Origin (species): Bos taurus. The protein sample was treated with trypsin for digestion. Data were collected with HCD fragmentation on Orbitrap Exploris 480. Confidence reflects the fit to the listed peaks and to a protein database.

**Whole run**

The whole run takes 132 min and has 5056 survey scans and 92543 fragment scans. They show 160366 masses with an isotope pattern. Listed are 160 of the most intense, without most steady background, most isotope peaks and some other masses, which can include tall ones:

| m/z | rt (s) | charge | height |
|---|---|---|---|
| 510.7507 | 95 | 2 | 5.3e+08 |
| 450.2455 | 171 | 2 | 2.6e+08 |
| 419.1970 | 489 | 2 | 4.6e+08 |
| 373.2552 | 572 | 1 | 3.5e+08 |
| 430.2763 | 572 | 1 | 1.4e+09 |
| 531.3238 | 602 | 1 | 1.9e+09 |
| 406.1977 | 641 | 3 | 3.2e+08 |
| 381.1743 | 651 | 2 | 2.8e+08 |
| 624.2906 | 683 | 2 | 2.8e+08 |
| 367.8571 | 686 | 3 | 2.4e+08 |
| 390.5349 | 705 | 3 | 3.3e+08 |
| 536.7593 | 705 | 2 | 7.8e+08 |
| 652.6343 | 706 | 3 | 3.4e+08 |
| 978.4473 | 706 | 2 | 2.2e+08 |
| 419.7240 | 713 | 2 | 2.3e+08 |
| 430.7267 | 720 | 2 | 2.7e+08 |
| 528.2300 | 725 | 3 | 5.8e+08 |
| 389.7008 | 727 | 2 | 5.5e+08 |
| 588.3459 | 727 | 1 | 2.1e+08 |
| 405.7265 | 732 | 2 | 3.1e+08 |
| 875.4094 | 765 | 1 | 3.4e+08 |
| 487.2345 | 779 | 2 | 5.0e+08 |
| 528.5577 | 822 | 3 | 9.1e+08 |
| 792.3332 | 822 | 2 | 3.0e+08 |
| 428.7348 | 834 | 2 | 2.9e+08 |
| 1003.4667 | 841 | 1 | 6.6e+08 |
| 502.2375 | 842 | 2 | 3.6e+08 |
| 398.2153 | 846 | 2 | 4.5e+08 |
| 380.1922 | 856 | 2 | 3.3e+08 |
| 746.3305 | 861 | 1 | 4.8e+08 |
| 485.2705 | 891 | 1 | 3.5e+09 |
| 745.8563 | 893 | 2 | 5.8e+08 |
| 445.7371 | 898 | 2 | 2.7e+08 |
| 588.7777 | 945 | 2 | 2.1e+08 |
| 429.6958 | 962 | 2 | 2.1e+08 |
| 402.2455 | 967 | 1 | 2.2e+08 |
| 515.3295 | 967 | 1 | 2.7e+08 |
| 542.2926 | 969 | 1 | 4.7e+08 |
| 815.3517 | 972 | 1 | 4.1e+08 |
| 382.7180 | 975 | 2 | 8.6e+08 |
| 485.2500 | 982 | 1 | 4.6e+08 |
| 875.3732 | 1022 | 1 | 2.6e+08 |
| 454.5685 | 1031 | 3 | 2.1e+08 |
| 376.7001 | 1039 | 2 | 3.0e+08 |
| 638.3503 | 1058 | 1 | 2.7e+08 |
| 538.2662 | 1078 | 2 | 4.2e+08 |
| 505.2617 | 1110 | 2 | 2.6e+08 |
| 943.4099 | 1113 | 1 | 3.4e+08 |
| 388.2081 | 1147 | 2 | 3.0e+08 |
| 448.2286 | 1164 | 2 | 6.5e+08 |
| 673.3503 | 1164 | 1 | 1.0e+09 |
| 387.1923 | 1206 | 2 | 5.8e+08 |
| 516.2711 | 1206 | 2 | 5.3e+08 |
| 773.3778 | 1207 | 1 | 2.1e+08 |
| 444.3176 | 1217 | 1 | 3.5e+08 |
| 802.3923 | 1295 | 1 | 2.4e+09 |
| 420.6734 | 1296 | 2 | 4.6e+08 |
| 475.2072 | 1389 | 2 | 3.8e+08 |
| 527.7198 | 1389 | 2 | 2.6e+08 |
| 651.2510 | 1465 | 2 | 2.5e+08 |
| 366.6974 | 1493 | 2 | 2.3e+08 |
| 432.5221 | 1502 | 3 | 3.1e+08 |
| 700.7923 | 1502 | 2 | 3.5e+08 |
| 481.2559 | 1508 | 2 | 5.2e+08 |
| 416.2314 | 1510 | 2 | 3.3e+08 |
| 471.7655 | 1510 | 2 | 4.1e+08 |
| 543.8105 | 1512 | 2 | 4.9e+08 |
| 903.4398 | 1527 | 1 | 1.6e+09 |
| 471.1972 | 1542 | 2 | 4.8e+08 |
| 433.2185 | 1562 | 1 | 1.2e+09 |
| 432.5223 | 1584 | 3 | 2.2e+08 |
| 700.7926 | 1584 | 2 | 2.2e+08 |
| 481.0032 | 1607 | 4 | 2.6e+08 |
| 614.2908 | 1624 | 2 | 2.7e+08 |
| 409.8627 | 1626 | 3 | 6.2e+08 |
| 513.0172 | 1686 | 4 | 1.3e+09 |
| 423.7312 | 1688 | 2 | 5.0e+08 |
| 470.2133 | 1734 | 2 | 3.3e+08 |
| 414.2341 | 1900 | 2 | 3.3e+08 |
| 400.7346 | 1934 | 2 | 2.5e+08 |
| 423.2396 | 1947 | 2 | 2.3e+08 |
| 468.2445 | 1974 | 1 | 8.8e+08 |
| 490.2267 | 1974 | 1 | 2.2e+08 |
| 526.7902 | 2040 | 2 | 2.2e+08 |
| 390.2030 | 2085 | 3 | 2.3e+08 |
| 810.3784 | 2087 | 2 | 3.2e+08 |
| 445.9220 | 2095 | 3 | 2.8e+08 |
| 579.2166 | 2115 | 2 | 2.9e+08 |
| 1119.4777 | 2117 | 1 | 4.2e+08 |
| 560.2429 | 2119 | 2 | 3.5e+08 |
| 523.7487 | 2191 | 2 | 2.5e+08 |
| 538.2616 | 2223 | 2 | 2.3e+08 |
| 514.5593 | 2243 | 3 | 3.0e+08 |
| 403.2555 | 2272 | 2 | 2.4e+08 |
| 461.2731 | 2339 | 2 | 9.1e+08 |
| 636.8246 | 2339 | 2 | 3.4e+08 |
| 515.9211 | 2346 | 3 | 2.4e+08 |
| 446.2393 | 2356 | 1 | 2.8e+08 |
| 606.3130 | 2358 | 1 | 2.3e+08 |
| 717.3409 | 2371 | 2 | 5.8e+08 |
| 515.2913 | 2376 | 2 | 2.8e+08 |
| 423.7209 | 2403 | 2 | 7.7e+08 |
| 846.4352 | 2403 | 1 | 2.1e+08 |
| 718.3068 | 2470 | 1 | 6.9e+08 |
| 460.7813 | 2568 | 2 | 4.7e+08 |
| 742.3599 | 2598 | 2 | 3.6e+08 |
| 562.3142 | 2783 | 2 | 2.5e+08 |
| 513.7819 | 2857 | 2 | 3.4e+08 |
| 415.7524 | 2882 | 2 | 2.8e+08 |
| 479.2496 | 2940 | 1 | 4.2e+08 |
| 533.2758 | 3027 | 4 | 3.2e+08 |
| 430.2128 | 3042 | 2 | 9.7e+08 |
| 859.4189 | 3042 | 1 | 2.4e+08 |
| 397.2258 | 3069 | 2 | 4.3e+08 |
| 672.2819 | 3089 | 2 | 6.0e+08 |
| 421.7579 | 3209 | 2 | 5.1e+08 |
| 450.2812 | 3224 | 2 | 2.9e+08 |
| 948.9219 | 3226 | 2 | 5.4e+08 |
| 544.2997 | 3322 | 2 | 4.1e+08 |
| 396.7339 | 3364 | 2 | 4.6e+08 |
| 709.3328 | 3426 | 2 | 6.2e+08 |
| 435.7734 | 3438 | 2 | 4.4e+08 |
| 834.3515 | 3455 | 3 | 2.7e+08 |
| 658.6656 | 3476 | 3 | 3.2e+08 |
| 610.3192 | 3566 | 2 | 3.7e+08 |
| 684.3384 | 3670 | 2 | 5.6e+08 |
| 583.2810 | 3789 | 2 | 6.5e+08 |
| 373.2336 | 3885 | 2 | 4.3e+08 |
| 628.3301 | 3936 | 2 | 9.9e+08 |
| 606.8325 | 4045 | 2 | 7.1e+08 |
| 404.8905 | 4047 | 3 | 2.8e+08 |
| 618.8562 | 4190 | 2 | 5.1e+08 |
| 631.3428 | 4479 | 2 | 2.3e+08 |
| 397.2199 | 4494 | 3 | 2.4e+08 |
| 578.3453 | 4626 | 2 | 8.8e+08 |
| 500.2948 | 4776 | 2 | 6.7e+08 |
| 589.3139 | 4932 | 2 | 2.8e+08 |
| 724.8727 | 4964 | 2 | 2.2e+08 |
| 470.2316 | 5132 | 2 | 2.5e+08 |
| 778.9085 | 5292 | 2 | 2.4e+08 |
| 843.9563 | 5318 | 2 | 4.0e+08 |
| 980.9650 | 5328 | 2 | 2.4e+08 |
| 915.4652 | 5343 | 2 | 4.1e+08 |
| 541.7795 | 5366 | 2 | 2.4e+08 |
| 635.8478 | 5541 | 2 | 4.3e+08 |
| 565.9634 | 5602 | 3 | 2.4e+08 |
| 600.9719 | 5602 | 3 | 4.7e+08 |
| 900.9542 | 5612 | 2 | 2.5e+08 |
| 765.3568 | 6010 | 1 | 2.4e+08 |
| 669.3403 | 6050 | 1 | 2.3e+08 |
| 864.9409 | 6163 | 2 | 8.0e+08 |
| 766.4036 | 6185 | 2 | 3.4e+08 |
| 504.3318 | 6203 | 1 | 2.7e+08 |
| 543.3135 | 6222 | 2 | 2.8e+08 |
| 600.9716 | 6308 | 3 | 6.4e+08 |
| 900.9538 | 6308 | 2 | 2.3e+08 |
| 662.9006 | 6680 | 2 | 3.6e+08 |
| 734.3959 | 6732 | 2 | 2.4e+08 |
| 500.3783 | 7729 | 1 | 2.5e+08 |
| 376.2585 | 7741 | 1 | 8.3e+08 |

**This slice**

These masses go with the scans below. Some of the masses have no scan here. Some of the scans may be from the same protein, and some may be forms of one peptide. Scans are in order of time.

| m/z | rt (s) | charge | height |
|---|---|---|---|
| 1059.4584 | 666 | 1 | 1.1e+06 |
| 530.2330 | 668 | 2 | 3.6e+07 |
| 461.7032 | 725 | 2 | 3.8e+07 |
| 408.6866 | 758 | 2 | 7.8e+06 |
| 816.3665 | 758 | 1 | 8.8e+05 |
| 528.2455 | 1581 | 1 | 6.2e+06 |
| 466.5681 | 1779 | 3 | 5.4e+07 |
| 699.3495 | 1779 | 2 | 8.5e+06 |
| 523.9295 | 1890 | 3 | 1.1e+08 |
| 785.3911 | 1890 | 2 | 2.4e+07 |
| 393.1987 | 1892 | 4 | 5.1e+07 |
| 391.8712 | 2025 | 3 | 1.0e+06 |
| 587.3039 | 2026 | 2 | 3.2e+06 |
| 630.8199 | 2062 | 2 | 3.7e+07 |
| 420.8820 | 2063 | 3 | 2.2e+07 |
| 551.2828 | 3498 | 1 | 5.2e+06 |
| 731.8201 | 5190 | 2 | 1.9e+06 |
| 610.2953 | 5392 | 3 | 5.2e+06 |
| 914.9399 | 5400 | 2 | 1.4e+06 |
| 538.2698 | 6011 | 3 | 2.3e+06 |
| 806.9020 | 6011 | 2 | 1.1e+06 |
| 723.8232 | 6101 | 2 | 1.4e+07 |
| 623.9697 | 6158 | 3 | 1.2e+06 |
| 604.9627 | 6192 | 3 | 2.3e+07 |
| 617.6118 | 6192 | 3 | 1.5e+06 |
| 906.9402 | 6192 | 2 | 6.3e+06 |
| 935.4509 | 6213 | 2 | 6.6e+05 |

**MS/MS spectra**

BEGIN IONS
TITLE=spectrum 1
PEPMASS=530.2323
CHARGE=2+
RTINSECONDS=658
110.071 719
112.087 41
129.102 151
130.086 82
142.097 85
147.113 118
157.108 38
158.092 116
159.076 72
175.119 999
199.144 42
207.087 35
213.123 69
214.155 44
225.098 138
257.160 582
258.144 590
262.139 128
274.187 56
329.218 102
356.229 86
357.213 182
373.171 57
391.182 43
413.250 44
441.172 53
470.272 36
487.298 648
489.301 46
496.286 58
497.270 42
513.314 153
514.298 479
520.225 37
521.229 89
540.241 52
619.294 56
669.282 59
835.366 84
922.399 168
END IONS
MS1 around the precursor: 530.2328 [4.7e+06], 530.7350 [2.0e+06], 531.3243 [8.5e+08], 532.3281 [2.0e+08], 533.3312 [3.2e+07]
Labelled peaks: 110.071 immonium H; 922.399 y(8); 129.102 y(1)-H2O; 225.098 b(2); 262.139 y(2); 147.113 y(1); 521.229 parent-H2O^2; 835.366 y(7); 130.086 y(1)-NH3; 669.282 b(6); 373.171 y(3)-H2O; 619.294 y(5); 441.172 b(4); 540.241 b(5); 391.182 y(3); 520.225 y(4); 207.087 b(2)-H2O
ID: HSTDVEEDK [99%]
Source protein: S-arrestin (SAG, P08168)

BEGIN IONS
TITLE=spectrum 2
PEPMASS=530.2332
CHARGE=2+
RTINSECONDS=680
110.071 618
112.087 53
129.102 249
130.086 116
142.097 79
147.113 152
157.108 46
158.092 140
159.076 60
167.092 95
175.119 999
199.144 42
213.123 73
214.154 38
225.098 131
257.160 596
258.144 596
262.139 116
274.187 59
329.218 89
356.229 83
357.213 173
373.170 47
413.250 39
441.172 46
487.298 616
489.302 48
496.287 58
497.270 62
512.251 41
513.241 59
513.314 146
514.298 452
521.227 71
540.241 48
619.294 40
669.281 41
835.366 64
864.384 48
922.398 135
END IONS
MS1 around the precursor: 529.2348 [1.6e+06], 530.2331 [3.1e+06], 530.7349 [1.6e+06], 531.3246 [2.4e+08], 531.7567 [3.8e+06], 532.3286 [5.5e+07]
Same precursor as scan 1 and at about the same time. Shared peaks include scan 1's b(4), b(5), b(6), y(1), y(2), y(5), y(7) and y(8).
Labelled peaks: 110.071 immonium H; 129.102 y(1)-H2O; 147.113 y(1); 922.398 y(8); 225.098 b(2); 130.086 y(1)-NH3; 262.139 y(2); 521.227 parent-H2O^2; 835.366 y(7); 540.241 b(5); 373.170 y(3)-H2O; 441.172 b(4); 669.281 b(6); 619.294 y(5)
ID: HSTDVEEDK [99%]
Source protein: S-arrestin (SAG, P08168)

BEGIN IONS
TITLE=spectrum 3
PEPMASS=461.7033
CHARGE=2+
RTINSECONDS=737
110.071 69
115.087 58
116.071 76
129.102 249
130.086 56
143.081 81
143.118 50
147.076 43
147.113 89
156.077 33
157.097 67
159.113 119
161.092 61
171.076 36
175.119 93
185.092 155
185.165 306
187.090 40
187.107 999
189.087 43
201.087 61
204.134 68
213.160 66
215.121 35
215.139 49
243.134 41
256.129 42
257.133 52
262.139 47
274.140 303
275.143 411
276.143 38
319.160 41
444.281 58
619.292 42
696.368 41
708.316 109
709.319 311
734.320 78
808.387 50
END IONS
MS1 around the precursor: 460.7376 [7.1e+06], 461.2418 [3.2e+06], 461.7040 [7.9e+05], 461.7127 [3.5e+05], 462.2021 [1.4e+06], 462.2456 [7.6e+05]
Compared with scan 1, this peptide measures about 137.06 Da lighter. The peaks in common include that scan's y(1), y(2) and y(5).
Labelled peaks: 129.102 y(1)-H2O; 147.113 y(1); 734.320 y(6); 161.092 a(2); 130.086 y(1)-NH3; 262.139 y(2); 189.087 b(2); 619.292 y(5); 171.076 b(2)-H2O
ID: STDVEEDK [80%]
Source protein: S-arrestin (SAG, P08168), if the peptide is right

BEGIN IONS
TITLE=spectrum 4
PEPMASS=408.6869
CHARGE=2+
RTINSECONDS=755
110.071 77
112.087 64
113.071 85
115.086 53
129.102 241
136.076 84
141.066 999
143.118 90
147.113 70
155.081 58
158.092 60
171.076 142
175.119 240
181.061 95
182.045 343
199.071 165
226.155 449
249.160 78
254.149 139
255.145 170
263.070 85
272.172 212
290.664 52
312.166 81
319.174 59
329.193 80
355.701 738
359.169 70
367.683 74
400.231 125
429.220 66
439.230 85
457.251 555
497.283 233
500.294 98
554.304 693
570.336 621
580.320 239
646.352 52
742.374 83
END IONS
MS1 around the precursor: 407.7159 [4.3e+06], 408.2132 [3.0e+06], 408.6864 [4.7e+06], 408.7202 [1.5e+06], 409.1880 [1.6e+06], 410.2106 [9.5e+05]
Labelled peaks: 554.304 y(5); 175.119 y(1); 497.283 y(4); 272.172 y(2); 255.145 y(2)-NH3; 199.071 b(2)-CH4SO; 400.231 y(3); 263.070 b(2); 112.087 immonium R-NH3; 158.092 y(1)-NH3
ID: DM(ox)GPQPR [99%]
Source protein: S-arrestin (SAG, P08168)

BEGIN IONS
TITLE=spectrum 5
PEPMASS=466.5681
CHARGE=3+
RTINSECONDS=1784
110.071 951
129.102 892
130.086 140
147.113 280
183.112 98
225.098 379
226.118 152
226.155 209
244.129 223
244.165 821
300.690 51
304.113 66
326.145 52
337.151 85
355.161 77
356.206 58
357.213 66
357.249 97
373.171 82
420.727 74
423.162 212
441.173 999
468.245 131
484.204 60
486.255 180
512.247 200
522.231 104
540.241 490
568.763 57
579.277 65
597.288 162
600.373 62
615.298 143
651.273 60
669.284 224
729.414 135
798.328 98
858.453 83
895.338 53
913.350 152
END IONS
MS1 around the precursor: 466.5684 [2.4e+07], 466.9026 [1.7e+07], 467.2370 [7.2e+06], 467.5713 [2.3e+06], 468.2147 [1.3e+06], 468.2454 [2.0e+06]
Compared with scan 2, the neutral mass is about 338.23 Da heavier. The peaks in common include that scan's b(2), b(4), b(5), b(6) and y(1). Moved by the same mass: that scan's y(2) to 600.373 (y(5) here).
Labelled peaks: 441.173 b(4); 110.071 immonium H; 129.102 y(1)-H2O; 244.165 y(2); 540.241 b(5); 225.098 b(2); 147.113 y(1); 669.284 b(6); 244.129 int(DK); 423.162 b(4)-H2O; 226.155 y(2)-H2O; 512.247 a(5); 486.255 int(EDKI); 913.350 b(8); 130.086 y(1)-NH3; 729.414 y(6); 522.231 b(5)-H2O; 798.328 b(7); 357.249 y(3); 858.453 y(7); 373.171 int(EDK); 355.161 int(EDK-H2O); 420.727 y(7)-H2O^2; 304.113 int(STD); 357.213 int(DKI); 600.373 y(5); 651.273 b(6)-H2O; 356.206 y(6)-H2O^2; 568.763 b(10)-H2O^2; 895.338 b(8)-H2O; 326.145 b(3); 300.690 y(5)^2
ID: HSTDVEEDKIPK [99%]
Source protein: S-arrestin (SAG, P08168)

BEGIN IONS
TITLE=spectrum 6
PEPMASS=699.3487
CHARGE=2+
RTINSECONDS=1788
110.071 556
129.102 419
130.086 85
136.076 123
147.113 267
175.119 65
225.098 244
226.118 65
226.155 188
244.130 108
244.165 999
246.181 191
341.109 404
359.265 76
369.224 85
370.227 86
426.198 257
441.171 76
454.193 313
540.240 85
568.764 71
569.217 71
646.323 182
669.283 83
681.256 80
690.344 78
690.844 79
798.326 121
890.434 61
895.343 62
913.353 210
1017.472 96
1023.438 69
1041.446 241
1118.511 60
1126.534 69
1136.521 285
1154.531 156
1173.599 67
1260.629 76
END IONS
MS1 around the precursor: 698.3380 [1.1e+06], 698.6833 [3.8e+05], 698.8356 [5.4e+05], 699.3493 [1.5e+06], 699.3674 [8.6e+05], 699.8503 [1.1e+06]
The same neutral mass as scan 5, in a different charge state and at about the same time. Shared peaks include scan 5's b(2), b(4), b(5), b(6), b(7), b(8), y(1) and y(2).
Labelled peaks: 244.165 y(2); 110.071 immonium H; 129.102 y(1)-H2O; 1136.521 b(10)-H2O; 147.113 y(1); 225.098 b(2); 1041.446 b(9); 913.353 b(8); 226.155 y(2)-H2O; 1154.531 b(10); 798.326 b(7); 244.130 int(DK); 130.086 y(1)-NH3; 540.240 b(5); 669.283 b(6); 690.844 parent-H2O^2 M+1; 690.344 parent-H2O^2; 1260.629 y(11); 441.171 b(4); 568.764 b(10)-H2O^2; 1023.438 b(9)-H2O; 1126.534 a(10); 1173.599 y(10); 895.343 b(8)-H2O
ID: HSTDVEEDKIPK [99%]
Source protein: S-arrestin (SAG, P08168)

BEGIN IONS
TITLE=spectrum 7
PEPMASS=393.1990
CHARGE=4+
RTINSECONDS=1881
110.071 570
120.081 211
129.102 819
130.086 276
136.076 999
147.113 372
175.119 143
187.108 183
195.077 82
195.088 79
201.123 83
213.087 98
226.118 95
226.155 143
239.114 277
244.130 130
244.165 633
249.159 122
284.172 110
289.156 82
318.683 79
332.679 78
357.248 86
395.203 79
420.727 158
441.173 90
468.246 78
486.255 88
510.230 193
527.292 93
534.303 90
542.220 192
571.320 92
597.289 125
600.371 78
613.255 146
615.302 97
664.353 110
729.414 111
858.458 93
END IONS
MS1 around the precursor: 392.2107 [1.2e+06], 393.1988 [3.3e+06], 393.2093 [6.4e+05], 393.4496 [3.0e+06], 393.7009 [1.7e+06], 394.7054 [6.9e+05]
Relative to scan 6, this peptide measures about 172.08 Da heavier. Recurring here: scan 6's y(1) and y(2). Shifted by that mass: scan 6's b(4) to 613.255 (b(6) here).
Labelled peaks: 129.102 y(1)-H2O; 244.165 y(2); 110.071 immonium H; 147.113 y(1); 130.086 y(1)-NH3; 420.727 y(7)-H2O^2; 613.255 b(6); 226.155 y(2)-H2O; 729.414 y(6); 858.458 y(7); 441.173 int(HSTD); 486.255 int(EDKI); 357.248 y(3); 600.371 y(5)
ID: ATHSTDVEEDKIPK [99%]
Source protein: S-arrestin (SAG, P08168)

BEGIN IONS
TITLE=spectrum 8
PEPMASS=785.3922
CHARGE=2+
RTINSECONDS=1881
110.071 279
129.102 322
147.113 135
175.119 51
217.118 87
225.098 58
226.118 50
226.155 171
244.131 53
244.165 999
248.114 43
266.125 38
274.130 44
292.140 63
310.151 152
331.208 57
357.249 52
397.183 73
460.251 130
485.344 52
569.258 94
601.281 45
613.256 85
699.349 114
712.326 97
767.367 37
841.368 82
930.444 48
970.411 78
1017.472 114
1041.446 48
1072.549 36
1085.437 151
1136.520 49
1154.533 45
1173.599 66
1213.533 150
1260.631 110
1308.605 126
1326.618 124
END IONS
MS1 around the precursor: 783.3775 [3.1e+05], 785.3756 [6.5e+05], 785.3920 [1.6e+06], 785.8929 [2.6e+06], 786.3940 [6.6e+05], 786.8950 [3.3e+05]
Same neutral mass as scan 7, in a different charge state and at about the same time. The peaks in common include that scan's b(6), y(1), y(2) and y(3).
Labelled peaks: 244.165 y(2); 129.102 y(1)-H2O; 110.071 immonium H; 226.155 y(2)-H2O; 310.151 b(3); 1085.437 b(10); 1213.533 b(11); 147.113 y(1); 1308.605 b(12)-H2O; 1326.618 b(12); 699.349 y(12)^2; 1260.631 y(11); 712.326 b(7); 613.256 b(6); 841.368 b(8); 970.411 b(9); 397.183 b(4); 1173.599 y(10); 292.140 b(3)-H2O; 225.098 int(HS); 244.131 int(DK); 485.344 y(4); 357.249 y(3); 1072.549 y(9)
ID: ATHSTDVEEDKIPK [99%]
Source protein: S-arrestin (SAG, P08168)

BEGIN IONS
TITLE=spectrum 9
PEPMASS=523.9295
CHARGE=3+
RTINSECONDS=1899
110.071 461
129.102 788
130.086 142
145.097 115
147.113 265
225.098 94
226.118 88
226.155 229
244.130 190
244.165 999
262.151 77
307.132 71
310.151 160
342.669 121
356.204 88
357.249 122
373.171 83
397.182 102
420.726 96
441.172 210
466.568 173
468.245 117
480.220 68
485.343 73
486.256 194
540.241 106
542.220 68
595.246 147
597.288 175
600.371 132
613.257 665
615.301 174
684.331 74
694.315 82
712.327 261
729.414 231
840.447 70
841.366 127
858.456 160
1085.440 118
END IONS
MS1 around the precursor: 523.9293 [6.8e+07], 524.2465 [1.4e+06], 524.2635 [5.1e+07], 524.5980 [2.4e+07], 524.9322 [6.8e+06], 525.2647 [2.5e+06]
Same neutral mass as scan 7, in a different charge state and at about the same time. Recurring here: that scan's b(6), y(1), y(2), y(3), y(5), y(6) and y(7).
Labelled peaks: 244.165 y(2); 129.102 y(1)-H2O; 613.257 b(6); 110.071 immonium H; 147.113 y(1); 712.327 b(7); 729.414 y(6); 226.155 y(2)-H2O; 441.172 int(HSTD); 486.256 int(EDKI); 244.130 int(DK); 466.568 y(12)^3; 310.151 b(3); 858.456 y(7); 595.246 b(6)-H2O; 130.086 y(1)-NH3; 600.371 y(5); 841.366 b(8); 357.249 y(3); 1085.440 b(10); 145.097 a(2); 397.182 b(4); 420.726 y(7)-H2O^2; 225.098 int(HS); 356.204 y(6)-H2O^2; 373.171 int(EDK); 694.315 b(7)-H2O; 684.331 a(7); 485.343 y(4); 307.132 b(6)^2; 840.447 y(7)-H2O; 480.220 b(5)-H2O
ID: ATHSTDVEEDKIPK [99%]
Source protein: S-arrestin (SAG, P08168)

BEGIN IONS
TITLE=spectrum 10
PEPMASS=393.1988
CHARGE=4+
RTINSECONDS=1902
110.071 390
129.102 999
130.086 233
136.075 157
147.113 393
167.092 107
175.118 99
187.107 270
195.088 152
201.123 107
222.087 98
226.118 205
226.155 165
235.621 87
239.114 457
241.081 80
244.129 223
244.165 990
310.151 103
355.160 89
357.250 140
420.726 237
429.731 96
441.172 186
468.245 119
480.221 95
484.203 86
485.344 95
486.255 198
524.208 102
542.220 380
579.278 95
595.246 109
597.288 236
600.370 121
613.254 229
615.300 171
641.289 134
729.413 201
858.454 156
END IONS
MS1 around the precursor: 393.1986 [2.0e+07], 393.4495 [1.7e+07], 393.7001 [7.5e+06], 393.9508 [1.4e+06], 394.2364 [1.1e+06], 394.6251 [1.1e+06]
Same neutral mass as scan 9, in a different charge state and at about the same time. Recurring here: scan 9's b(6), y(1), y(2), y(3), y(4), y(5), y(6) and y(7).
Labelled peaks: 129.102 y(1)-H2O; 244.165 y(2); 239.114 int(TH); 147.113 y(1); 110.071 immonium H; 420.726 y(7)-H2O^2; 130.086 y(1)-NH3; 613.254 b(6); 244.129 int(DK); 729.413 y(6); 486.255 int(EDKI); 441.172 int(HSTD); 226.155 y(2)-H2O; 858.454 y(7); 357.250 y(3); 600.370 y(5); 595.246 b(6)-H2O; 310.151 b(3); 429.731 y(7)^2; 485.344 y(4); 480.221 b(5)-H2O
ID: ATHSTDVEEDKIPK [99%]
Source protein: S-arrestin (SAG, P08168)

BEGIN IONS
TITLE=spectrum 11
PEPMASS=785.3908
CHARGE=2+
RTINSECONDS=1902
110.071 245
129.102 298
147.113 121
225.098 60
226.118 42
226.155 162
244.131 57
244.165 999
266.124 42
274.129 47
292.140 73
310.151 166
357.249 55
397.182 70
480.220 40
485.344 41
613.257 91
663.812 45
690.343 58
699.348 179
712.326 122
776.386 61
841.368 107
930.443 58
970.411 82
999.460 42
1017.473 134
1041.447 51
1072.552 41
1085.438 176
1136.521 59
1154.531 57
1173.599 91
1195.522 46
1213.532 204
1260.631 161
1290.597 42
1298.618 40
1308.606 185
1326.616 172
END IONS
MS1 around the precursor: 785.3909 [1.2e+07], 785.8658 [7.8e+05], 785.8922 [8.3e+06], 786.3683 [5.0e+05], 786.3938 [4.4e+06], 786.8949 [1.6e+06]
The same neutral mass as scan 7, at another charge and at about the same time. Shared peaks include scan 7's b(6), y(1), y(2) and y(3).
Labelled peaks: 244.165 y(2); 129.102 y(1)-H2O; 110.071 immonium H; 1213.532 b(11); 1308.606 b(12)-H2O; 699.348 y(12)^2; 1085.438 b(10); 1326.616 b(12); 310.151 b(3); 226.155 y(2)-H2O; 1260.631 y(11); 712.326 b(7); 147.113 y(1); 841.368 b(8); 1173.599 y(10); 613.257 b(6); 970.411 b(9); 292.140 b(3)-H2O; 397.182 b(4); 776.386 parent-H2O^2; 225.098 int(HS); 690.343 y(12)-H2O^2; 244.131 int(DK); 357.249 y(3); 1195.522 b(11)-H2O; 663.812 b(12)^2; 485.344 y(4); 1072.552 y(9); 1298.618 a(12); 480.220 b(5)-H2O
ID: ATHSTDVEEDKIPK [99%]
Source protein: S-arrestin (SAG, P08168)

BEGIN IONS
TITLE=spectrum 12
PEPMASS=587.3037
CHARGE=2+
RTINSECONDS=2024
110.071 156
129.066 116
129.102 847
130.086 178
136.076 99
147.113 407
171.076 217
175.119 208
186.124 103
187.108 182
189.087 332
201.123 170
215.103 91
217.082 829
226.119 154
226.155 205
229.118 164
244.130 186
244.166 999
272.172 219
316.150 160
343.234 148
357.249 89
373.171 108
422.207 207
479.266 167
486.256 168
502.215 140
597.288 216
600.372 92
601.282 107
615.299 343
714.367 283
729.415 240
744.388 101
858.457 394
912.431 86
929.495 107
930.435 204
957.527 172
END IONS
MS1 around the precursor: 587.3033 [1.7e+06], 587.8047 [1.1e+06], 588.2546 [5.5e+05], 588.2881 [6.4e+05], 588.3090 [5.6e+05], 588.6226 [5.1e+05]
Against scan 5, the neutral mass is about 224.09 Da lighter. The peaks in common include that scan's y(1), y(2), y(3), y(5), y(6) and y(7). Moved by the same mass: scan 5's b(4) to 217.082 (b(2) here), b(5) to 316.150 (b(3) here).
Labelled peaks: 244.166 y(2); 129.102 y(1)-H2O; 217.082 b(2); 147.113 y(1); 858.457 y(7); 189.087 a(2); 729.415 y(6); 226.155 y(2)-H2O; 930.435 b(8); 244.130 int(DK); 187.108 int(DV-CO); 130.086 y(1)-NH3; 957.527 y(8); 201.123 int(VE-CO); 486.256 int(EDKI); 479.266 y(8)^2; 229.118 int(VE); 316.150 b(3); 502.215 int(EEDK); 373.171 int(EDK); 600.372 y(5); 215.103 int(DV); 357.249 y(3); 912.431 b(8)-H2O
ID: TDVEEDKIPK [99%]
Source protein: S-arrestin (SAG, P08168)

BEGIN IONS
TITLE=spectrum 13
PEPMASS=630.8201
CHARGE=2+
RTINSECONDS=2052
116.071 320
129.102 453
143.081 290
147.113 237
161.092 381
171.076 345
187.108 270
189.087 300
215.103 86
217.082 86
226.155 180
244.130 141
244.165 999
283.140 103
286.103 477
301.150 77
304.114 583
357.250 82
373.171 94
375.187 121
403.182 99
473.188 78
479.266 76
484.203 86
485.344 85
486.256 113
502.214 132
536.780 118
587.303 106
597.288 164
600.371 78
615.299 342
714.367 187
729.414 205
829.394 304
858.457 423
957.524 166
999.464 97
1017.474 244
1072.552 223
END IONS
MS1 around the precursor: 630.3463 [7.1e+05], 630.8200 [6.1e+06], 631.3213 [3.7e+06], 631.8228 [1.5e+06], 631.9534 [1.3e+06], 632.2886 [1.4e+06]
Relative to scan 12, the neutral mass is about 87.03 Da heavier. Recurring here: that scan's y(1), y(2), y(3), y(5), y(6), y(7), y(8) and y(8)^2. Moved by the same mass: scan 12's b(2) to 304.114 (b(3) here), b(3) to 403.182 (b(4) here), b(8) to 1017.474 (b(9) here).
Labelled peaks: 244.165 y(2); 304.114 b(3); 286.103 b(3)-H2O; 129.102 y(1)-H2O; 858.457 y(7); 161.092 a(2); 171.076 b(2)-H2O; 189.087 b(2); 187.108 int(DV-CO); 1017.474 b(9); 147.113 y(1); 1072.552 y(9); 729.414 y(6); 226.155 y(2)-H2O; 957.524 y(8); 244.130 int(DK); 502.214 int(EEDK); 375.187 a(4); 536.780 y(9)^2; 486.256 int(EDKI); 587.303 y(10)^2; 403.182 b(4); 999.464 b(9)-H2O; 373.171 int(EDK); 217.082 int(TD); 215.103 int(DV); 485.344 y(4); 357.250 y(3); 600.371 y(5); 473.188 int(DVEE); 479.266 y(8)^2
ID: STDVEEDKIPK [99%]
Source protein: S-arrestin (SAG, P08168)

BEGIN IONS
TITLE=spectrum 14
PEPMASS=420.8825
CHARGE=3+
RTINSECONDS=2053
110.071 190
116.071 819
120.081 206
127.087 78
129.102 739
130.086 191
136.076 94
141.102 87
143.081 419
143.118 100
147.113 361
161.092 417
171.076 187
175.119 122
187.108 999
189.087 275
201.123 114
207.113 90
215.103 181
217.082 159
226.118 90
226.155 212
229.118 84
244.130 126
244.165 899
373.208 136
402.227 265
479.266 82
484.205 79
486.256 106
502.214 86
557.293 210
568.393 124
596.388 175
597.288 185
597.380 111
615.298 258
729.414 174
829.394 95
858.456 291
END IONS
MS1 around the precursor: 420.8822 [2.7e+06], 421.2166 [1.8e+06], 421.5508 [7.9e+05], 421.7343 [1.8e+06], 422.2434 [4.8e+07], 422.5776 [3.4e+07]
Same neutral mass as scan 13, at another charge and at about the same time. Shared peaks include that scan's b(2), y(1), y(2), y(6), y(7) and y(8)^2.
Labelled peaks: 244.165 y(2); 129.102 y(1)-H2O; 161.092 a(2); 147.113 y(1); 858.456 y(7); 189.087 b(2); 226.155 y(2)-H2O; 130.086 y(1)-NH3; 171.076 b(2)-H2O; 729.414 y(6); 486.256 int(EDKI); 502.214 int(EEDK); 479.266 y(8)^2
ID: STDVEEDKIPK [99%]
Source protein: S-arrestin (SAG, P08168)

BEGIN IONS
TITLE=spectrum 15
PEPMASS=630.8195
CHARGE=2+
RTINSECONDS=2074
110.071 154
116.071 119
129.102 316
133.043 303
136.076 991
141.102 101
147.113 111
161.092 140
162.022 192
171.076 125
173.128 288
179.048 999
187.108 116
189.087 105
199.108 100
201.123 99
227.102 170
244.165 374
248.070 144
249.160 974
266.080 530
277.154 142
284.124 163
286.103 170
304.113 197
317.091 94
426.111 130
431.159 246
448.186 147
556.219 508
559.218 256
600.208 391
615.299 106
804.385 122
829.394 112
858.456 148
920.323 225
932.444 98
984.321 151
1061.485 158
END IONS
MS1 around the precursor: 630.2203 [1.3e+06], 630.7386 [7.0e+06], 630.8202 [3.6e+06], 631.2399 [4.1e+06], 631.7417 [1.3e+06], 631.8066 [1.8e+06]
Same precursor as scan 13 and at about the same time. Shared peaks include scan 13's b(2), b(3), y(1), y(2) and y(7).
Labelled peaks: 244.165 y(2); 129.102 y(1)-H2O; 304.113 b(3); 286.103 b(3)-H2O; 858.456 y(7); 161.092 a(2); 171.076 b(2)-H2O; 147.113 y(1); 189.087 b(2)
ID: STDVEEDKIPK [85%]
Source protein: S-arrestin (SAG, P08168)

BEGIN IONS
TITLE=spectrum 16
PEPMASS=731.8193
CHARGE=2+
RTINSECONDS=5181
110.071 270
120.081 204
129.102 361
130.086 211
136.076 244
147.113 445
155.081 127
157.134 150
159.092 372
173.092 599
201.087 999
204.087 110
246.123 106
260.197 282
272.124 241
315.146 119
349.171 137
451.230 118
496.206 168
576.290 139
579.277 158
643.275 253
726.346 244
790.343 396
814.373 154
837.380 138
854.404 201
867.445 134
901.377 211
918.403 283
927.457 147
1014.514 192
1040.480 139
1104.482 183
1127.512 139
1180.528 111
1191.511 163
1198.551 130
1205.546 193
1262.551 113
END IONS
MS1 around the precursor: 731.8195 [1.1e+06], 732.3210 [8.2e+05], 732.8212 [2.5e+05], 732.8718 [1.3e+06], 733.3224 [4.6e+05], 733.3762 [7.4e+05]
Labelled peaks: 201.087 b(2); 173.092 a(2); 147.113 y(1); 790.343 y(6); 159.092 immonium W; 129.102 y(1)-H2O; 918.403 y(7); 643.275 y(5); 726.346 y(6)-CH4SO; 272.124 b(3); 901.377 y(7)-NH3; 130.086 y(1)-NH3; 120.081 immonium F; 854.404 y(7)-CH4SO; 1104.482 y(8); 496.206 y(4); 1191.511 y(9); 579.277 y(5)-CH4SO; 1127.512 y(9)-CH4SO; 1040.480 y(8)-CH4SO; 349.171 y(3); 1198.551 y(10)-CH4SO; 315.146 int(WQ); 1262.551 y(10)
ID: AEASWQFFM(ox)SDK [99%]
Source protein: S-arrestin (SAG, P08168)

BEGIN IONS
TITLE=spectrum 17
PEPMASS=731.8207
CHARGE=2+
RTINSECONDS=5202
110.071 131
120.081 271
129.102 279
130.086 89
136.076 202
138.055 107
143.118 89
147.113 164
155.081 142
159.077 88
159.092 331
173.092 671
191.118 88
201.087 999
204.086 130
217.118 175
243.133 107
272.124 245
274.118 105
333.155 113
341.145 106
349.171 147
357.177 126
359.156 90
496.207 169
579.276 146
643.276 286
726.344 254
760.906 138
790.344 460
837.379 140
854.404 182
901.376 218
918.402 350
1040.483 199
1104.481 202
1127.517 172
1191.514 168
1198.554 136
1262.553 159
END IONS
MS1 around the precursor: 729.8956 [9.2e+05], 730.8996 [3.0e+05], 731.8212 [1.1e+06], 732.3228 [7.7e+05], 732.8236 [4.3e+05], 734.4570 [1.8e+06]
The same precursor as scan 16 and at about the same time. Shared peaks include that scan's y(3), y(4), y(5), y(6), y(7), y(8), y(9) and y(10).
Labelled peaks: 201.087 b(2); 173.092 a(2); 790.344 y(6); 918.402 y(7); 159.092 immonium W; 643.276 y(5); 129.102 y(1)-H2O; 120.081 immonium F; 726.344 y(6)-CH4SO; 272.124 b(3); 901.376 y(7)-NH3; 1104.481 y(8); 1040.483 y(8)-CH4SO; 854.404 y(7)-CH4SO; 1127.517 y(9)-CH4SO; 496.207 y(4); 1191.514 y(9); 147.113 y(1); 1262.553 y(10); 349.171 y(3); 579.276 y(5)-CH4SO; 1198.554 y(10)-CH4SO; 341.145 b(4)-H2O; 274.118 int(SW); 359.156 b(4); 130.086 y(1)-NH3; 159.077 int(AS)
ID: AEASWQFFM(ox)SDK [99%]
Source protein: S-arrestin (SAG, P08168)

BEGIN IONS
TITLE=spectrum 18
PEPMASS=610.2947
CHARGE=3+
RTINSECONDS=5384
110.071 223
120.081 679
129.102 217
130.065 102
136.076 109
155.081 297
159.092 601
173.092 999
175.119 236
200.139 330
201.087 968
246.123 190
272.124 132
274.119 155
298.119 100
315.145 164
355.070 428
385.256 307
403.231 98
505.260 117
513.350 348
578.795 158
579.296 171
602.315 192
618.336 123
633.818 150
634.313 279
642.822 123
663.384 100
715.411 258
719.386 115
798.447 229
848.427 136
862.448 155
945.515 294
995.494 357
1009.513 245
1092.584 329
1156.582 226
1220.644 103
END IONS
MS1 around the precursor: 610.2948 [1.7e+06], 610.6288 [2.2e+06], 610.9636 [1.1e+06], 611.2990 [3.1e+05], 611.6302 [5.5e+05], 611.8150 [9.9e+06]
Relative to scan 17, this peptide measures about 366.24 Da heavier. The peaks in common include that scan's b(2) and b(3). Shifted by that mass: scan 17's y(1) to 513.350 (y(4) here), y(3) to 715.411 (y(6) here), y(4) to 862.448 (y(7) here), y(5) to 1009.513 (y(8) here), y(6) to 1156.582 (y(9) here).
Labelled peaks: 173.092 a(2); 201.087 b(2); 120.081 immonium F; 159.092 immonium W; 513.350 y(4); 1092.584 y(9)-CH4SO; 385.256 y(3); 945.515 y(8)-CH4SO; 634.313 y(10)-NH3^2; 715.411 y(6); 1009.513 y(8); 175.119 y(1); 798.447 y(7)-CH4SO; 1156.582 y(9); 246.123 int(SW-CO); 579.296 y(9)^2 M+1; 315.145 int(WQ); 578.795 y(9)^2; 274.119 int(SW); 862.448 y(7); 633.818 y(10)-H2O^2; 272.124 b(3); 642.822 y(10)^2; 505.260 y(8)^2; 1220.644 y(10)-CH4SO
ID: AEASWQFFM(ox)SDKPLR [99%]
Source protein: S-arrestin (SAG, P08168)

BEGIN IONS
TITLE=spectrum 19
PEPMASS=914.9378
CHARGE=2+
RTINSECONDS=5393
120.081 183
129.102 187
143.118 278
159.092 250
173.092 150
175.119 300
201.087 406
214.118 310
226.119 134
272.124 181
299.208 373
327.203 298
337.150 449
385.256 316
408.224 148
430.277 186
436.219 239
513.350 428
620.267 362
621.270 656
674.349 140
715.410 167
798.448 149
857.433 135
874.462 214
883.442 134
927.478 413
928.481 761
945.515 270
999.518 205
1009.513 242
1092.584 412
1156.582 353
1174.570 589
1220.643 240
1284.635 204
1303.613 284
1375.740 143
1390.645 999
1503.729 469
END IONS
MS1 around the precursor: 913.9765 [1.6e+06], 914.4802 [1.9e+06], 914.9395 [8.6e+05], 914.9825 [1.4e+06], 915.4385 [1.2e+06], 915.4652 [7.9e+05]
Same neutral mass as scan 18, in a different charge state and at about the same time. Recurring here: that scan's b(2), b(3), y(1), y(3), y(4), y(6), y(8) and y(9).
Labelled peaks: 513.350 y(4); 1092.584 y(9)-CH4SO; 201.087 b(2); 1156.582 y(9); 385.256 y(3); 175.119 y(1); 945.515 y(8)-CH4SO; 159.092 immonium W; 1009.513 y(8); 1220.643 y(10)-CH4SO; 1284.635 y(10); 120.081 immonium F; 272.124 b(3); 715.410 y(6); 173.092 a(2); 798.448 y(7)-CH4SO
ID: AEASWQFFM(ox)SDKPLR [99%]
Source protein: S-arrestin (SAG, P08168)
Likely also present: GVGIISEGNETVEDIAAR/2 at m/z 915.47, with 214.118 b(3); 327.203 b(4); 430.277 y(4); 674.349 y(6); 874.462 y(8); 1174.570 y(11); 1303.613 y(12); 1390.645 y(13); 1503.729 y(14)

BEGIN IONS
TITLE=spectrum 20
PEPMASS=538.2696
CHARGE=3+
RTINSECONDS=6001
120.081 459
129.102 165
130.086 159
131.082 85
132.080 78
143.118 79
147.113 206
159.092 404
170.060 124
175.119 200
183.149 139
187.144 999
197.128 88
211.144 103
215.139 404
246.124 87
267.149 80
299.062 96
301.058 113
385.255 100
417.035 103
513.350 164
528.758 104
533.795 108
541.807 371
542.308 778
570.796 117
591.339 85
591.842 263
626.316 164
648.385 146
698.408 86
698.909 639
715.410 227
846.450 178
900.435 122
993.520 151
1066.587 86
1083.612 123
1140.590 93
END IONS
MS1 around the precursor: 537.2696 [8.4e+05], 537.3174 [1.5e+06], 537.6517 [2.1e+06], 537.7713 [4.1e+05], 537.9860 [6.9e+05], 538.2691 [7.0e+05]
Compared with scan 19, the neutral mass is about 216.07 Da lighter. The peaks in common include scan 19's y(1), y(3), y(4) and y(6).
Labelled peaks: 120.081 immonium F; 159.092 immonium W; 715.410 y(6); 175.119 y(1); 846.450 y(7); 513.350 y(4); 626.316 y(10)-NH3^2; 993.520 y(8); 570.796 y(9)^2; 385.255 y(3); 1140.590 y(9); 131.082 a(2)
ID: ASWQFFMSDKPLR [99%]
Source protein: S-arrestin (SAG, P08168)

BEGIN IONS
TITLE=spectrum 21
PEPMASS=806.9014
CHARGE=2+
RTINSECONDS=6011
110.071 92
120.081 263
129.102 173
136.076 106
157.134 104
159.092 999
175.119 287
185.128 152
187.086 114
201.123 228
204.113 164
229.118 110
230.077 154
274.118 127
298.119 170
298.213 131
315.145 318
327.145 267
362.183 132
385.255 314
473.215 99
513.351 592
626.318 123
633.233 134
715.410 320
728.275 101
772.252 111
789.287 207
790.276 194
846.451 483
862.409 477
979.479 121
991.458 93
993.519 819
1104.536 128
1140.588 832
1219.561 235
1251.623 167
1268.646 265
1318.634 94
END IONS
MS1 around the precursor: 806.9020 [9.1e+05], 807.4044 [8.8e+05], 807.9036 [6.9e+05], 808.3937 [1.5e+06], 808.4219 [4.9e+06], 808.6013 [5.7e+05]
The same neutral mass as scan 20, at another charge and at about the same time. Recurring here: that scan's y(1), y(3), y(4), y(6), y(7), y(8) and y(9).
Labelled peaks: 159.092 immonium W; 1140.588 y(9); 993.519 y(8); 513.351 y(4); 846.451 y(7); 715.410 y(6); 315.145 int(WQ); 385.255 y(3); 175.119 y(1); 327.145 b(3)-H2O; 1268.646 y(10); 120.081 immonium F; 1251.623 y(10)-NH3; 274.118 int(SW); 626.318 y(10)-NH3^2; 473.215 b(4)
ID: ASWQFFMSDKPLR [99%]
Source protein: S-arrestin (SAG, P08168)

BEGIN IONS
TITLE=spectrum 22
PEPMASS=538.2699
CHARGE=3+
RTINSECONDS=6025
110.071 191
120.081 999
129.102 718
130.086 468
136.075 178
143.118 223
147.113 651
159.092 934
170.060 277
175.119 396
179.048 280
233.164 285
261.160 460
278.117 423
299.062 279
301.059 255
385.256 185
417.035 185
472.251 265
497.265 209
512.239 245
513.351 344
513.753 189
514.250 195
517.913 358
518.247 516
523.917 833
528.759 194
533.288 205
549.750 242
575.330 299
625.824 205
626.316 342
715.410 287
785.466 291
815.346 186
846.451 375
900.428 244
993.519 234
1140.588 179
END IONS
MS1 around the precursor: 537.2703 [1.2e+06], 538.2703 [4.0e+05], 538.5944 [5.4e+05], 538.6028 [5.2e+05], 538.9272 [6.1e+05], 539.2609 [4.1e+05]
The same neutral mass as scan 21, at another charge and at about the same time. Recurring here: that scan's y(1), y(3), y(4), y(6), y(7), y(8) and y(9).
Labelled peaks: 120.081 immonium F; 159.092 immonium W; 175.119 y(1); 846.451 y(7); 513.351 y(4); 626.316 y(10)-NH3^2; 715.410 y(6); 993.519 y(8); 497.265 y(8)^2; 625.824 y(10)-H2O^2; 385.256 y(3); 1140.588 y(9)
ID: ASWQFFMSDKPLR [99%]
Source protein: S-arrestin (SAG, P08168)

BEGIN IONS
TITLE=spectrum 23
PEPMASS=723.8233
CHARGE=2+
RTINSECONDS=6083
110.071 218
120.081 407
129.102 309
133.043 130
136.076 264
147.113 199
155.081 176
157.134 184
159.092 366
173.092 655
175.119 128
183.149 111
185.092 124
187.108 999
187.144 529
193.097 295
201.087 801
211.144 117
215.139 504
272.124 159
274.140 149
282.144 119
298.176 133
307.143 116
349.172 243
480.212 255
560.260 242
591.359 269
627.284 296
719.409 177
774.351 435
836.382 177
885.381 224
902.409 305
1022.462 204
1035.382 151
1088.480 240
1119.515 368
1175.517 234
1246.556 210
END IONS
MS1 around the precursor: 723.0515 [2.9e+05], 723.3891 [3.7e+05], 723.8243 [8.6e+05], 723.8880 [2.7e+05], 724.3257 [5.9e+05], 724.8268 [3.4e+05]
Relative to scan 16, this peptide measures about 15.99 Da lighter. The peaks in common include that scan's b(2), b(3), y(1) and y(3). Moved by the same mass: that scan's y(4) to 480.212, y(5) to 627.284, y(6) to 774.351, y(7) to 902.409, y(8) to 1088.480.
Labelled peaks: 201.087 b(2); 173.092 a(2); 774.351 y(6); 120.081 immonium F; 159.092 immonium W; 129.102 y(1)-H2O; 902.409 y(7); 627.284 y(5); 480.212 y(4); 349.172 y(3); 1088.480 y(8); 1175.517 y(9); 885.381 y(7)-NH3; 1246.556 y(10); 147.113 y(1); 272.124 b(3)
ID: AEASWQFFMSDK [99%]
Source protein: S-arrestin (SAG, P08168)

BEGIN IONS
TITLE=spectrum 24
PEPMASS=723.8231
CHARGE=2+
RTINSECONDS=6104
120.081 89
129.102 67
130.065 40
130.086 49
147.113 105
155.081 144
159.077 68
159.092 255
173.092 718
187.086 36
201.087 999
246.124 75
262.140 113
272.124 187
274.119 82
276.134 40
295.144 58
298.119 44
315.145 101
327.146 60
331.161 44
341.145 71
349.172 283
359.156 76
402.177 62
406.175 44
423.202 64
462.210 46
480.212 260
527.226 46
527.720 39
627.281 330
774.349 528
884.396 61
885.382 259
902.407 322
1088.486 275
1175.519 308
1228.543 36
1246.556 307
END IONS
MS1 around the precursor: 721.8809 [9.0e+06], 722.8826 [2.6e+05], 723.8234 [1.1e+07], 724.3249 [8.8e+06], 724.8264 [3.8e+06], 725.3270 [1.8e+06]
Same precursor as scan 23 and at about the same time. Recurring here: that scan's y(3), y(4), y(5), y(6), y(7), y(8), y(9) and y(10).
Labelled peaks: 201.087 b(2); 173.092 a(2); 774.349 y(6); 627.281 y(5); 902.407 y(7); 1175.519 y(9); 1246.556 y(10); 349.172 y(3); 1088.486 y(8); 480.212 y(4); 885.382 y(7)-NH3; 159.092 immonium W; 272.124 b(3); 262.140 y(2); 147.113 y(1); 315.145 int(WQ); 120.081 immonium F; 274.119 int(SW); 359.156 b(4); 246.124 int(SW-CO); 341.145 b(4)-H2O; 159.077 int(AS); 129.102 y(1)-H2O; 423.202 int(QFF); 402.177 int(SWQ); 884.396 y(7)-H2O; 295.144 int(FF); 130.086 y(1)-NH3; 527.226 b(5)-H2O; 331.161 y(3)-H2O; 276.134 int(QF); 1228.543 y(10)-H2O
ID: AEASWQFFMSDK [99%]
Source protein: S-arrestin (SAG, P08168)

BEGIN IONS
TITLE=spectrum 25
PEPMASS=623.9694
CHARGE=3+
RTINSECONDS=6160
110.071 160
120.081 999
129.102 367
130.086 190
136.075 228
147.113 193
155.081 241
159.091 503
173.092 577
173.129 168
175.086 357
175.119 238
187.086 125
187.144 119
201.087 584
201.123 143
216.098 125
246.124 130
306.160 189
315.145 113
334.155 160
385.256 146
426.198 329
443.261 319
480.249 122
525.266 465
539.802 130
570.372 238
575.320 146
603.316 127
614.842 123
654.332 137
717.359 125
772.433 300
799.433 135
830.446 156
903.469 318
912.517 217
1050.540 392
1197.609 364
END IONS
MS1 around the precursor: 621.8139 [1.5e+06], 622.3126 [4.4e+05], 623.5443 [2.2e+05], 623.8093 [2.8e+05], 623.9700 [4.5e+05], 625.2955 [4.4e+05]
Relative to scan 18, the neutral mass is about 41.02 Da heavier. Recurring here: that scan's b(2), y(1) and y(3). Moved by the same mass: scan 18's y(7) to 903.469, y(8) to 1050.540, y(9) to 1197.609.
Labelled peaks: 120.081 immonium F; 201.087 b(2); 173.092 a(2); 159.091 immonium W; 1050.540 y(8); 1197.609 y(9); 903.469 y(7); 772.433 y(6); 175.119 y(1); 570.372 y(4); 385.256 y(3); 654.332 y(10)-H2O^2; 315.145 int(WQ)
ID: AEASWQFFMSDK(cam)PLR [85%]
Source protein: S-arrestin (SAG, P08168)

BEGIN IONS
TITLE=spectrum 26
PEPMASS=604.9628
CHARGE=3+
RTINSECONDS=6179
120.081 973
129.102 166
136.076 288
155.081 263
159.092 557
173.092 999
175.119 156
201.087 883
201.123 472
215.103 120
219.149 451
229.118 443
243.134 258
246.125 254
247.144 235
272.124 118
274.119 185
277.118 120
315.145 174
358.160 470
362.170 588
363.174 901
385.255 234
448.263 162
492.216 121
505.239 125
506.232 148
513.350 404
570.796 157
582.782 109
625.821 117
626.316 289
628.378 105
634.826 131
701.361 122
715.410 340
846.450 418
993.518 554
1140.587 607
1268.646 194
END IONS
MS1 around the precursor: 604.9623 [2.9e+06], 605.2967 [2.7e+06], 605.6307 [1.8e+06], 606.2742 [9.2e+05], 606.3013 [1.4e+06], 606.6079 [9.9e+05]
Compared with scan 25, the neutral mass is about 57.02 Da lighter. Shared peaks include scan 25's b(2), y(1) and y(3). Shifted by that mass: scan 25's y(4) to 513.350, y(6) to 715.410, y(7) to 846.450, y(8) to 993.518, y(9) to 1140.587.
Labelled peaks: 173.092 a(2); 120.081 immonium F; 201.087 b(2); 1140.587 y(9); 159.092 immonium W; 993.518 y(8); 846.450 y(7); 513.350 y(4); 715.410 y(6); 626.316 y(10)-NH3^2; 246.125 int(SW-CO); 385.255 y(3); 1268.646 y(10); 274.119 int(SW); 315.145 int(WQ); 570.796 y(9)^2; 175.119 y(1); 634.826 y(10)^2; 272.124 b(3); 625.821 y(10)-H2O^2; 628.378 y(5)
ID: AEASWQFFMSDKPLR [99%]
Source protein: S-arrestin (SAG, P08168)

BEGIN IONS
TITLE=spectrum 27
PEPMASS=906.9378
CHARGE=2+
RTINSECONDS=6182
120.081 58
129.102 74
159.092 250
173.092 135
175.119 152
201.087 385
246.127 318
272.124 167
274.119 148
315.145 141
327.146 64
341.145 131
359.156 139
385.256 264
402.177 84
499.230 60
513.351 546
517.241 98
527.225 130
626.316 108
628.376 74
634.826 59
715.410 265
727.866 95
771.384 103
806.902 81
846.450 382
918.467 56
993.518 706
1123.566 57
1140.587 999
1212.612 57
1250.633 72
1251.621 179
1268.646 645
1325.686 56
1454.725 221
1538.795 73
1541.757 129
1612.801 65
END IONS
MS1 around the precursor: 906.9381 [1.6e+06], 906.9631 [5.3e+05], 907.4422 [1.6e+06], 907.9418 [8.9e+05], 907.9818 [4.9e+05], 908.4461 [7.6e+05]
Same neutral mass as scan 26, at another charge and at about the same time. Recurring here: that scan's y(4), y(5), y(6), y(7), y(8), y(9), y(10) and y(10)^2.
Labelled peaks: 1140.587 y(9); 993.518 y(8); 1268.646 y(10); 513.351 y(4); 201.087 b(2); 846.450 y(7); 715.410 y(6); 385.256 y(3); 159.092 immonium W; 1454.725 y(11); 1251.621 y(10)-NH3; 272.124 b(3); 175.119 y(1); 274.119 int(SW); 315.145 int(WQ); 359.156 b(4); 173.092 a(2); 341.145 b(4)-H2O; 527.225 b(5)-H2O; 1541.757 y(12); 626.316 y(10)-NH3^2; 771.384 y(12)^2; 727.866 y(11)^2; 402.177 int(SWQ); 806.902 y(13)^2; 628.376 y(5); 1250.633 y(10)-H2O; 1612.801 y(13); 634.826 y(10)^2; 120.081 immonium F; 1123.566 y(9)-NH3
ID: AEASWQFFMSDKPLR [99%]
Source protein: S-arrestin (SAG, P08168)

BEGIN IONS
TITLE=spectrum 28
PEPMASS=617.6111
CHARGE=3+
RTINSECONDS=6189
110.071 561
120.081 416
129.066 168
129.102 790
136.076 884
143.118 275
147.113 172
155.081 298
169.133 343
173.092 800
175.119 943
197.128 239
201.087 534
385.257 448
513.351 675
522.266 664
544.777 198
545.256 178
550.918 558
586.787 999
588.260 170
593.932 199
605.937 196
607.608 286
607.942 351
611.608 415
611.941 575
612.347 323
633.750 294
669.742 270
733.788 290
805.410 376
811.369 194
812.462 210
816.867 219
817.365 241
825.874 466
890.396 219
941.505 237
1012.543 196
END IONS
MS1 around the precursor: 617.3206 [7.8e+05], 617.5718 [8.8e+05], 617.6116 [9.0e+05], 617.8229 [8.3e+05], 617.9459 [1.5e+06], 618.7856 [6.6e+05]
Labelled peaks: 175.119 y(1); 173.092 a(2); 513.351 y(4); 611.941 parent-NH3^3; 550.918 y(13)^3; 201.087 b(2); 825.874 y(13)^2; 385.257 y(3); 120.081 immonium F; 611.608 parent-H2O^3; 733.788 b(12)^2; 817.365 y(13)-NH3^2; 890.396 y(14)^2; 816.867 y(13)-H2O^2; 593.932 y(14)^3
ID: AEASWQFFMSDKPLR and a calcium ion in place of two protons (+37.947 Da), position not fixed by the fragments [40%]
Source protein: S-arrestin (SAG, P08168), if the peptide is right

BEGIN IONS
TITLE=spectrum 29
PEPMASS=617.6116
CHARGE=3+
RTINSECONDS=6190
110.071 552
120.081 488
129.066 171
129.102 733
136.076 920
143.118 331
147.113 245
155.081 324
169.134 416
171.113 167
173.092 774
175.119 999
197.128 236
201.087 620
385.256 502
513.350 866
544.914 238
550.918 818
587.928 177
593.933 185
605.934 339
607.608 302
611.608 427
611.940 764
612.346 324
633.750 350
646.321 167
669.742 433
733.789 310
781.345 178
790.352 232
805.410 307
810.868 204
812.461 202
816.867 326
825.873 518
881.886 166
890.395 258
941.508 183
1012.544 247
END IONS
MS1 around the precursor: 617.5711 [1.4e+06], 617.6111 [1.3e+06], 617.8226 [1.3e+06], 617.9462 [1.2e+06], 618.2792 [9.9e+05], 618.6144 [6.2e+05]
Labelled peaks: 175.119 y(1); 513.350 y(4); 550.918 y(13)^3; 173.092 a(2); 611.940 parent-NH3^3; 201.087 b(2); 825.873 y(13)^2; 385.256 y(3); 120.081 immonium F; 611.608 parent-H2O^3; 816.867 y(13)-H2O^2; 733.789 b(12)^2; 890.395 y(14)^2; 790.352 y(12)^2; 593.933 y(14)^3; 781.345 y(12)-H2O^2; 881.886 y(14)-NH3^2
ID: AEASWQFFMSDKPLR with a calcium ion in place of two protons (+37.947 Da) (unlocalised) [40%]
Source protein: S-arrestin (SAG, P08168), if the peptide is right

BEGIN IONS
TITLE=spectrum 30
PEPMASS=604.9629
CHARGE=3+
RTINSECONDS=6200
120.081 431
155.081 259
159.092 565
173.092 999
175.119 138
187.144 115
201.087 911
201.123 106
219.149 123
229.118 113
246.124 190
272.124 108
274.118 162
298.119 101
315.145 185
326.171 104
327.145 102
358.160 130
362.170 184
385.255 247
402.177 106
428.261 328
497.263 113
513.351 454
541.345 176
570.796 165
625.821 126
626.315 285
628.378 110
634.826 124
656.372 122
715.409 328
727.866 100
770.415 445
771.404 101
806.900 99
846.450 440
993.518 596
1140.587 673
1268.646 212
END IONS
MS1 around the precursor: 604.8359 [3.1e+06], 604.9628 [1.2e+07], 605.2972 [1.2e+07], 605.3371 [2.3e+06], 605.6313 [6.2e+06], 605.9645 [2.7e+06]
The same precursor as scan 26 and at about the same time. Recurring here: scan 26's y(5), y(6), y(7), y(8), y(9), y(9)^2, y(10) and y(10)^2.
Labelled peaks: 173.092 a(2); 201.087 b(2); 1140.587 y(9); 993.518 y(8); 159.092 immonium W; 513.351 y(4); 846.450 y(7); 120.081 immonium F; 715.409 y(6); 626.315 y(10)-NH3^2; 385.255 y(3); 1268.646 y(10); 246.124 int(SW-CO); 315.145 int(WQ); 570.796 y(9)^2; 274.118 int(SW); 175.119 y(1); 625.821 y(10)-H2O^2; 634.826 y(10)^2; 497.263 y(8)^2; 628.378 y(5); 272.124 b(3); 402.177 int(SWQ); 727.866 y(11)^2; 806.900 y(13)^2
ID: AEASWQFFMSDKPLR [99%]
Source protein: S-arrestin (SAG, P08168)

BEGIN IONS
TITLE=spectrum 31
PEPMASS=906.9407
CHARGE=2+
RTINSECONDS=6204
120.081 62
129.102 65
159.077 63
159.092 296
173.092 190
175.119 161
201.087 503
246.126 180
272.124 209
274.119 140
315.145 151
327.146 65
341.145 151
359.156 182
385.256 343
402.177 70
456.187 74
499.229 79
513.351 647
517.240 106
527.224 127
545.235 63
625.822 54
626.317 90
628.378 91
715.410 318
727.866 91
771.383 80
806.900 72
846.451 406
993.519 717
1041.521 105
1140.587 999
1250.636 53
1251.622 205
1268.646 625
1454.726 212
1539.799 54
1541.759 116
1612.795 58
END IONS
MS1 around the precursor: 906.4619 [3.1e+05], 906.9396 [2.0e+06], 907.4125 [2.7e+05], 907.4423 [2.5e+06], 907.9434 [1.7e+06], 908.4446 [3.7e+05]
Same neutral mass as scan 30, at another charge and at about the same time. Recurring here: scan 30's y(5), y(6), y(7), y(8), y(9), y(10), y(11)^2 and y(13)^2.
Labelled peaks: 1140.587 y(9); 993.519 y(8); 513.351 y(4); 1268.646 y(10); 201.087 b(2); 846.451 y(7); 385.256 y(3); 715.410 y(6); 159.092 immonium W; 1454.726 y(11); 272.124 b(3); 1251.622 y(10)-NH3; 173.092 a(2); 359.156 b(4); 246.126 int(SW-CO); 175.119 y(1); 315.145 int(WQ); 341.145 b(4)-H2O; 274.119 int(SW); 527.224 b(5)-H2O; 1541.759 y(12); 517.240 a(5); 628.378 y(5); 727.866 y(11)^2; 626.317 y(10)-NH3^2; 771.383 y(12)^2; 806.900 y(13)^2; 402.177 int(SWQ); 159.077 int(AS); 545.235 b(5); 120.081 immonium F; 1612.795 y(13); 625.822 y(10)-H2O^2; 1250.636 y(10)-H2O
ID: AEASWQFFMSDKPLR [99%]
Source protein: S-arrestin (SAG, P08168)

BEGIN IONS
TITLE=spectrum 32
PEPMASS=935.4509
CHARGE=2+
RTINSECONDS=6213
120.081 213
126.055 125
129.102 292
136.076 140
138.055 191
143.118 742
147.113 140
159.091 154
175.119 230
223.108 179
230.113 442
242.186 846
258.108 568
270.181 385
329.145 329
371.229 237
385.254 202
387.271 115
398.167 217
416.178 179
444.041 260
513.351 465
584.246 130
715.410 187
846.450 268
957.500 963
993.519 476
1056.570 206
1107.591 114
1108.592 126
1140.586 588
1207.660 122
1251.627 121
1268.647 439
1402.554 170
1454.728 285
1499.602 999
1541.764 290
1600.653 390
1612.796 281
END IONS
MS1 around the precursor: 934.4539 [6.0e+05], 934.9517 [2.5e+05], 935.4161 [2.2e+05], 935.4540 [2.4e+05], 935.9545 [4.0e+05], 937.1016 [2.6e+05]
Compared with scan 30, the neutral mass is about 57.02 Da heavier. Recurring here: scan 30's y(1), y(3), y(4), y(6), y(7), y(8), y(9) and y(10). Shifted by that mass: that scan's b(2) to 258.108, b(3) to 329.145.
Labelled peaks: 1140.586 y(9); 258.108 b(2); 993.519 y(8); 513.351 y(4); 230.113 a(2); 1268.647 y(10); 329.145 b(3); 1541.764 y(12); 1454.728 y(11); 1612.796 y(13); 846.450 y(7); 175.119 y(1); 398.167 b(4)-H2O; 120.081 immonium F; 385.254 y(3); 715.410 y(6); 416.178 b(4); 159.091 immonium W; 584.246 b(5)-H2O; 1251.627 y(10)-NH3
ID: (cam)-AEASWQFFMSDKPLR [65%]; AE(cam)ASWQFFMSDKPLR [5%]
Source protein: S-arrestin (SAG, P08168), if the peptide is right

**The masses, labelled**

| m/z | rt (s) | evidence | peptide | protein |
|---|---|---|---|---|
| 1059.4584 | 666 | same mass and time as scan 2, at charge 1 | HSTDVEEDK | SAG |
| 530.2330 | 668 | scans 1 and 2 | HSTDVEEDK | SAG |
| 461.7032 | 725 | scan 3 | STDVEEDK (uncertain) | SAG, if the peptide is right |
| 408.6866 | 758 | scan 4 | DM(ox)GPQPR | SAG |
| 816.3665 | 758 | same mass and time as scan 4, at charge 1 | DM(ox)GPQPR | SAG |
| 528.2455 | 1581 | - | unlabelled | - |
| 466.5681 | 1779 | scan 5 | HSTDVEEDKIPK | SAG |
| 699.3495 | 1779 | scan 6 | HSTDVEEDKIPK | SAG |
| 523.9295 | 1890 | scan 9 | ATHSTDVEEDKIPK | SAG |
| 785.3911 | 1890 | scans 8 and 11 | ATHSTDVEEDKIPK | SAG |
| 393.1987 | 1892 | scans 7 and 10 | ATHSTDVEEDKIPK | SAG |
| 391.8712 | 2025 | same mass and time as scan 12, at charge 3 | TDVEEDKIPK | SAG |
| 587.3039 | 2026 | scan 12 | TDVEEDKIPK | SAG |
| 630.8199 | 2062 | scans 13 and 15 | STDVEEDKIPK | SAG |
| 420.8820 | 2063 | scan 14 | STDVEEDKIPK | SAG |
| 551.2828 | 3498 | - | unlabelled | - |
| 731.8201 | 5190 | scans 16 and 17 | AEASWQFFM(ox)SDK | SAG |
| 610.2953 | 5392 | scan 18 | AEASWQFFM(ox)SDKPLR | SAG |
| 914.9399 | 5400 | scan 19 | AEASWQFFM(ox)SDKPLR | SAG |
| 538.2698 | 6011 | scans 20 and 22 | ASWQFFMSDKPLR | SAG |
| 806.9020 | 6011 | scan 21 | ASWQFFMSDKPLR | SAG |
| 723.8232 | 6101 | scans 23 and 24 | AEASWQFFMSDK | SAG |
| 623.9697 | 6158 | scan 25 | AEASWQFFMSDK(cam)PLR | SAG |
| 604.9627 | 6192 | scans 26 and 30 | AEASWQFFMSDKPLR | SAG |
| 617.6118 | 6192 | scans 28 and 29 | AEASWQFFMSDKPLR with a calcium ion in place of two protons (+37.947 Da); the site is not settled (only a guess) | SAG, if the peptide is right |
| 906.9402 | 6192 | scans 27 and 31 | AEASWQFFMSDKPLR | SAG |
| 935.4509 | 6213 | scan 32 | (cam)-AEASWQFFMSDKPLR (uncertain) | SAG, if the peptide is right |

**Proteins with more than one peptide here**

- Scans 1, 2, 4, 5, 6, 7, 8, 9, 10, 11, 12, 13, 14, 15, 16, 17, 18, 19, 20, 21, 22, 23, 24, 25, 26, 27, 30 and 31: 9 peptides of S-arrestin (SAG, P08168). These scans cover residues 153-166 and 183-204 of its 404 residues. Scans 3, 28, 29 and 32 may belong here too.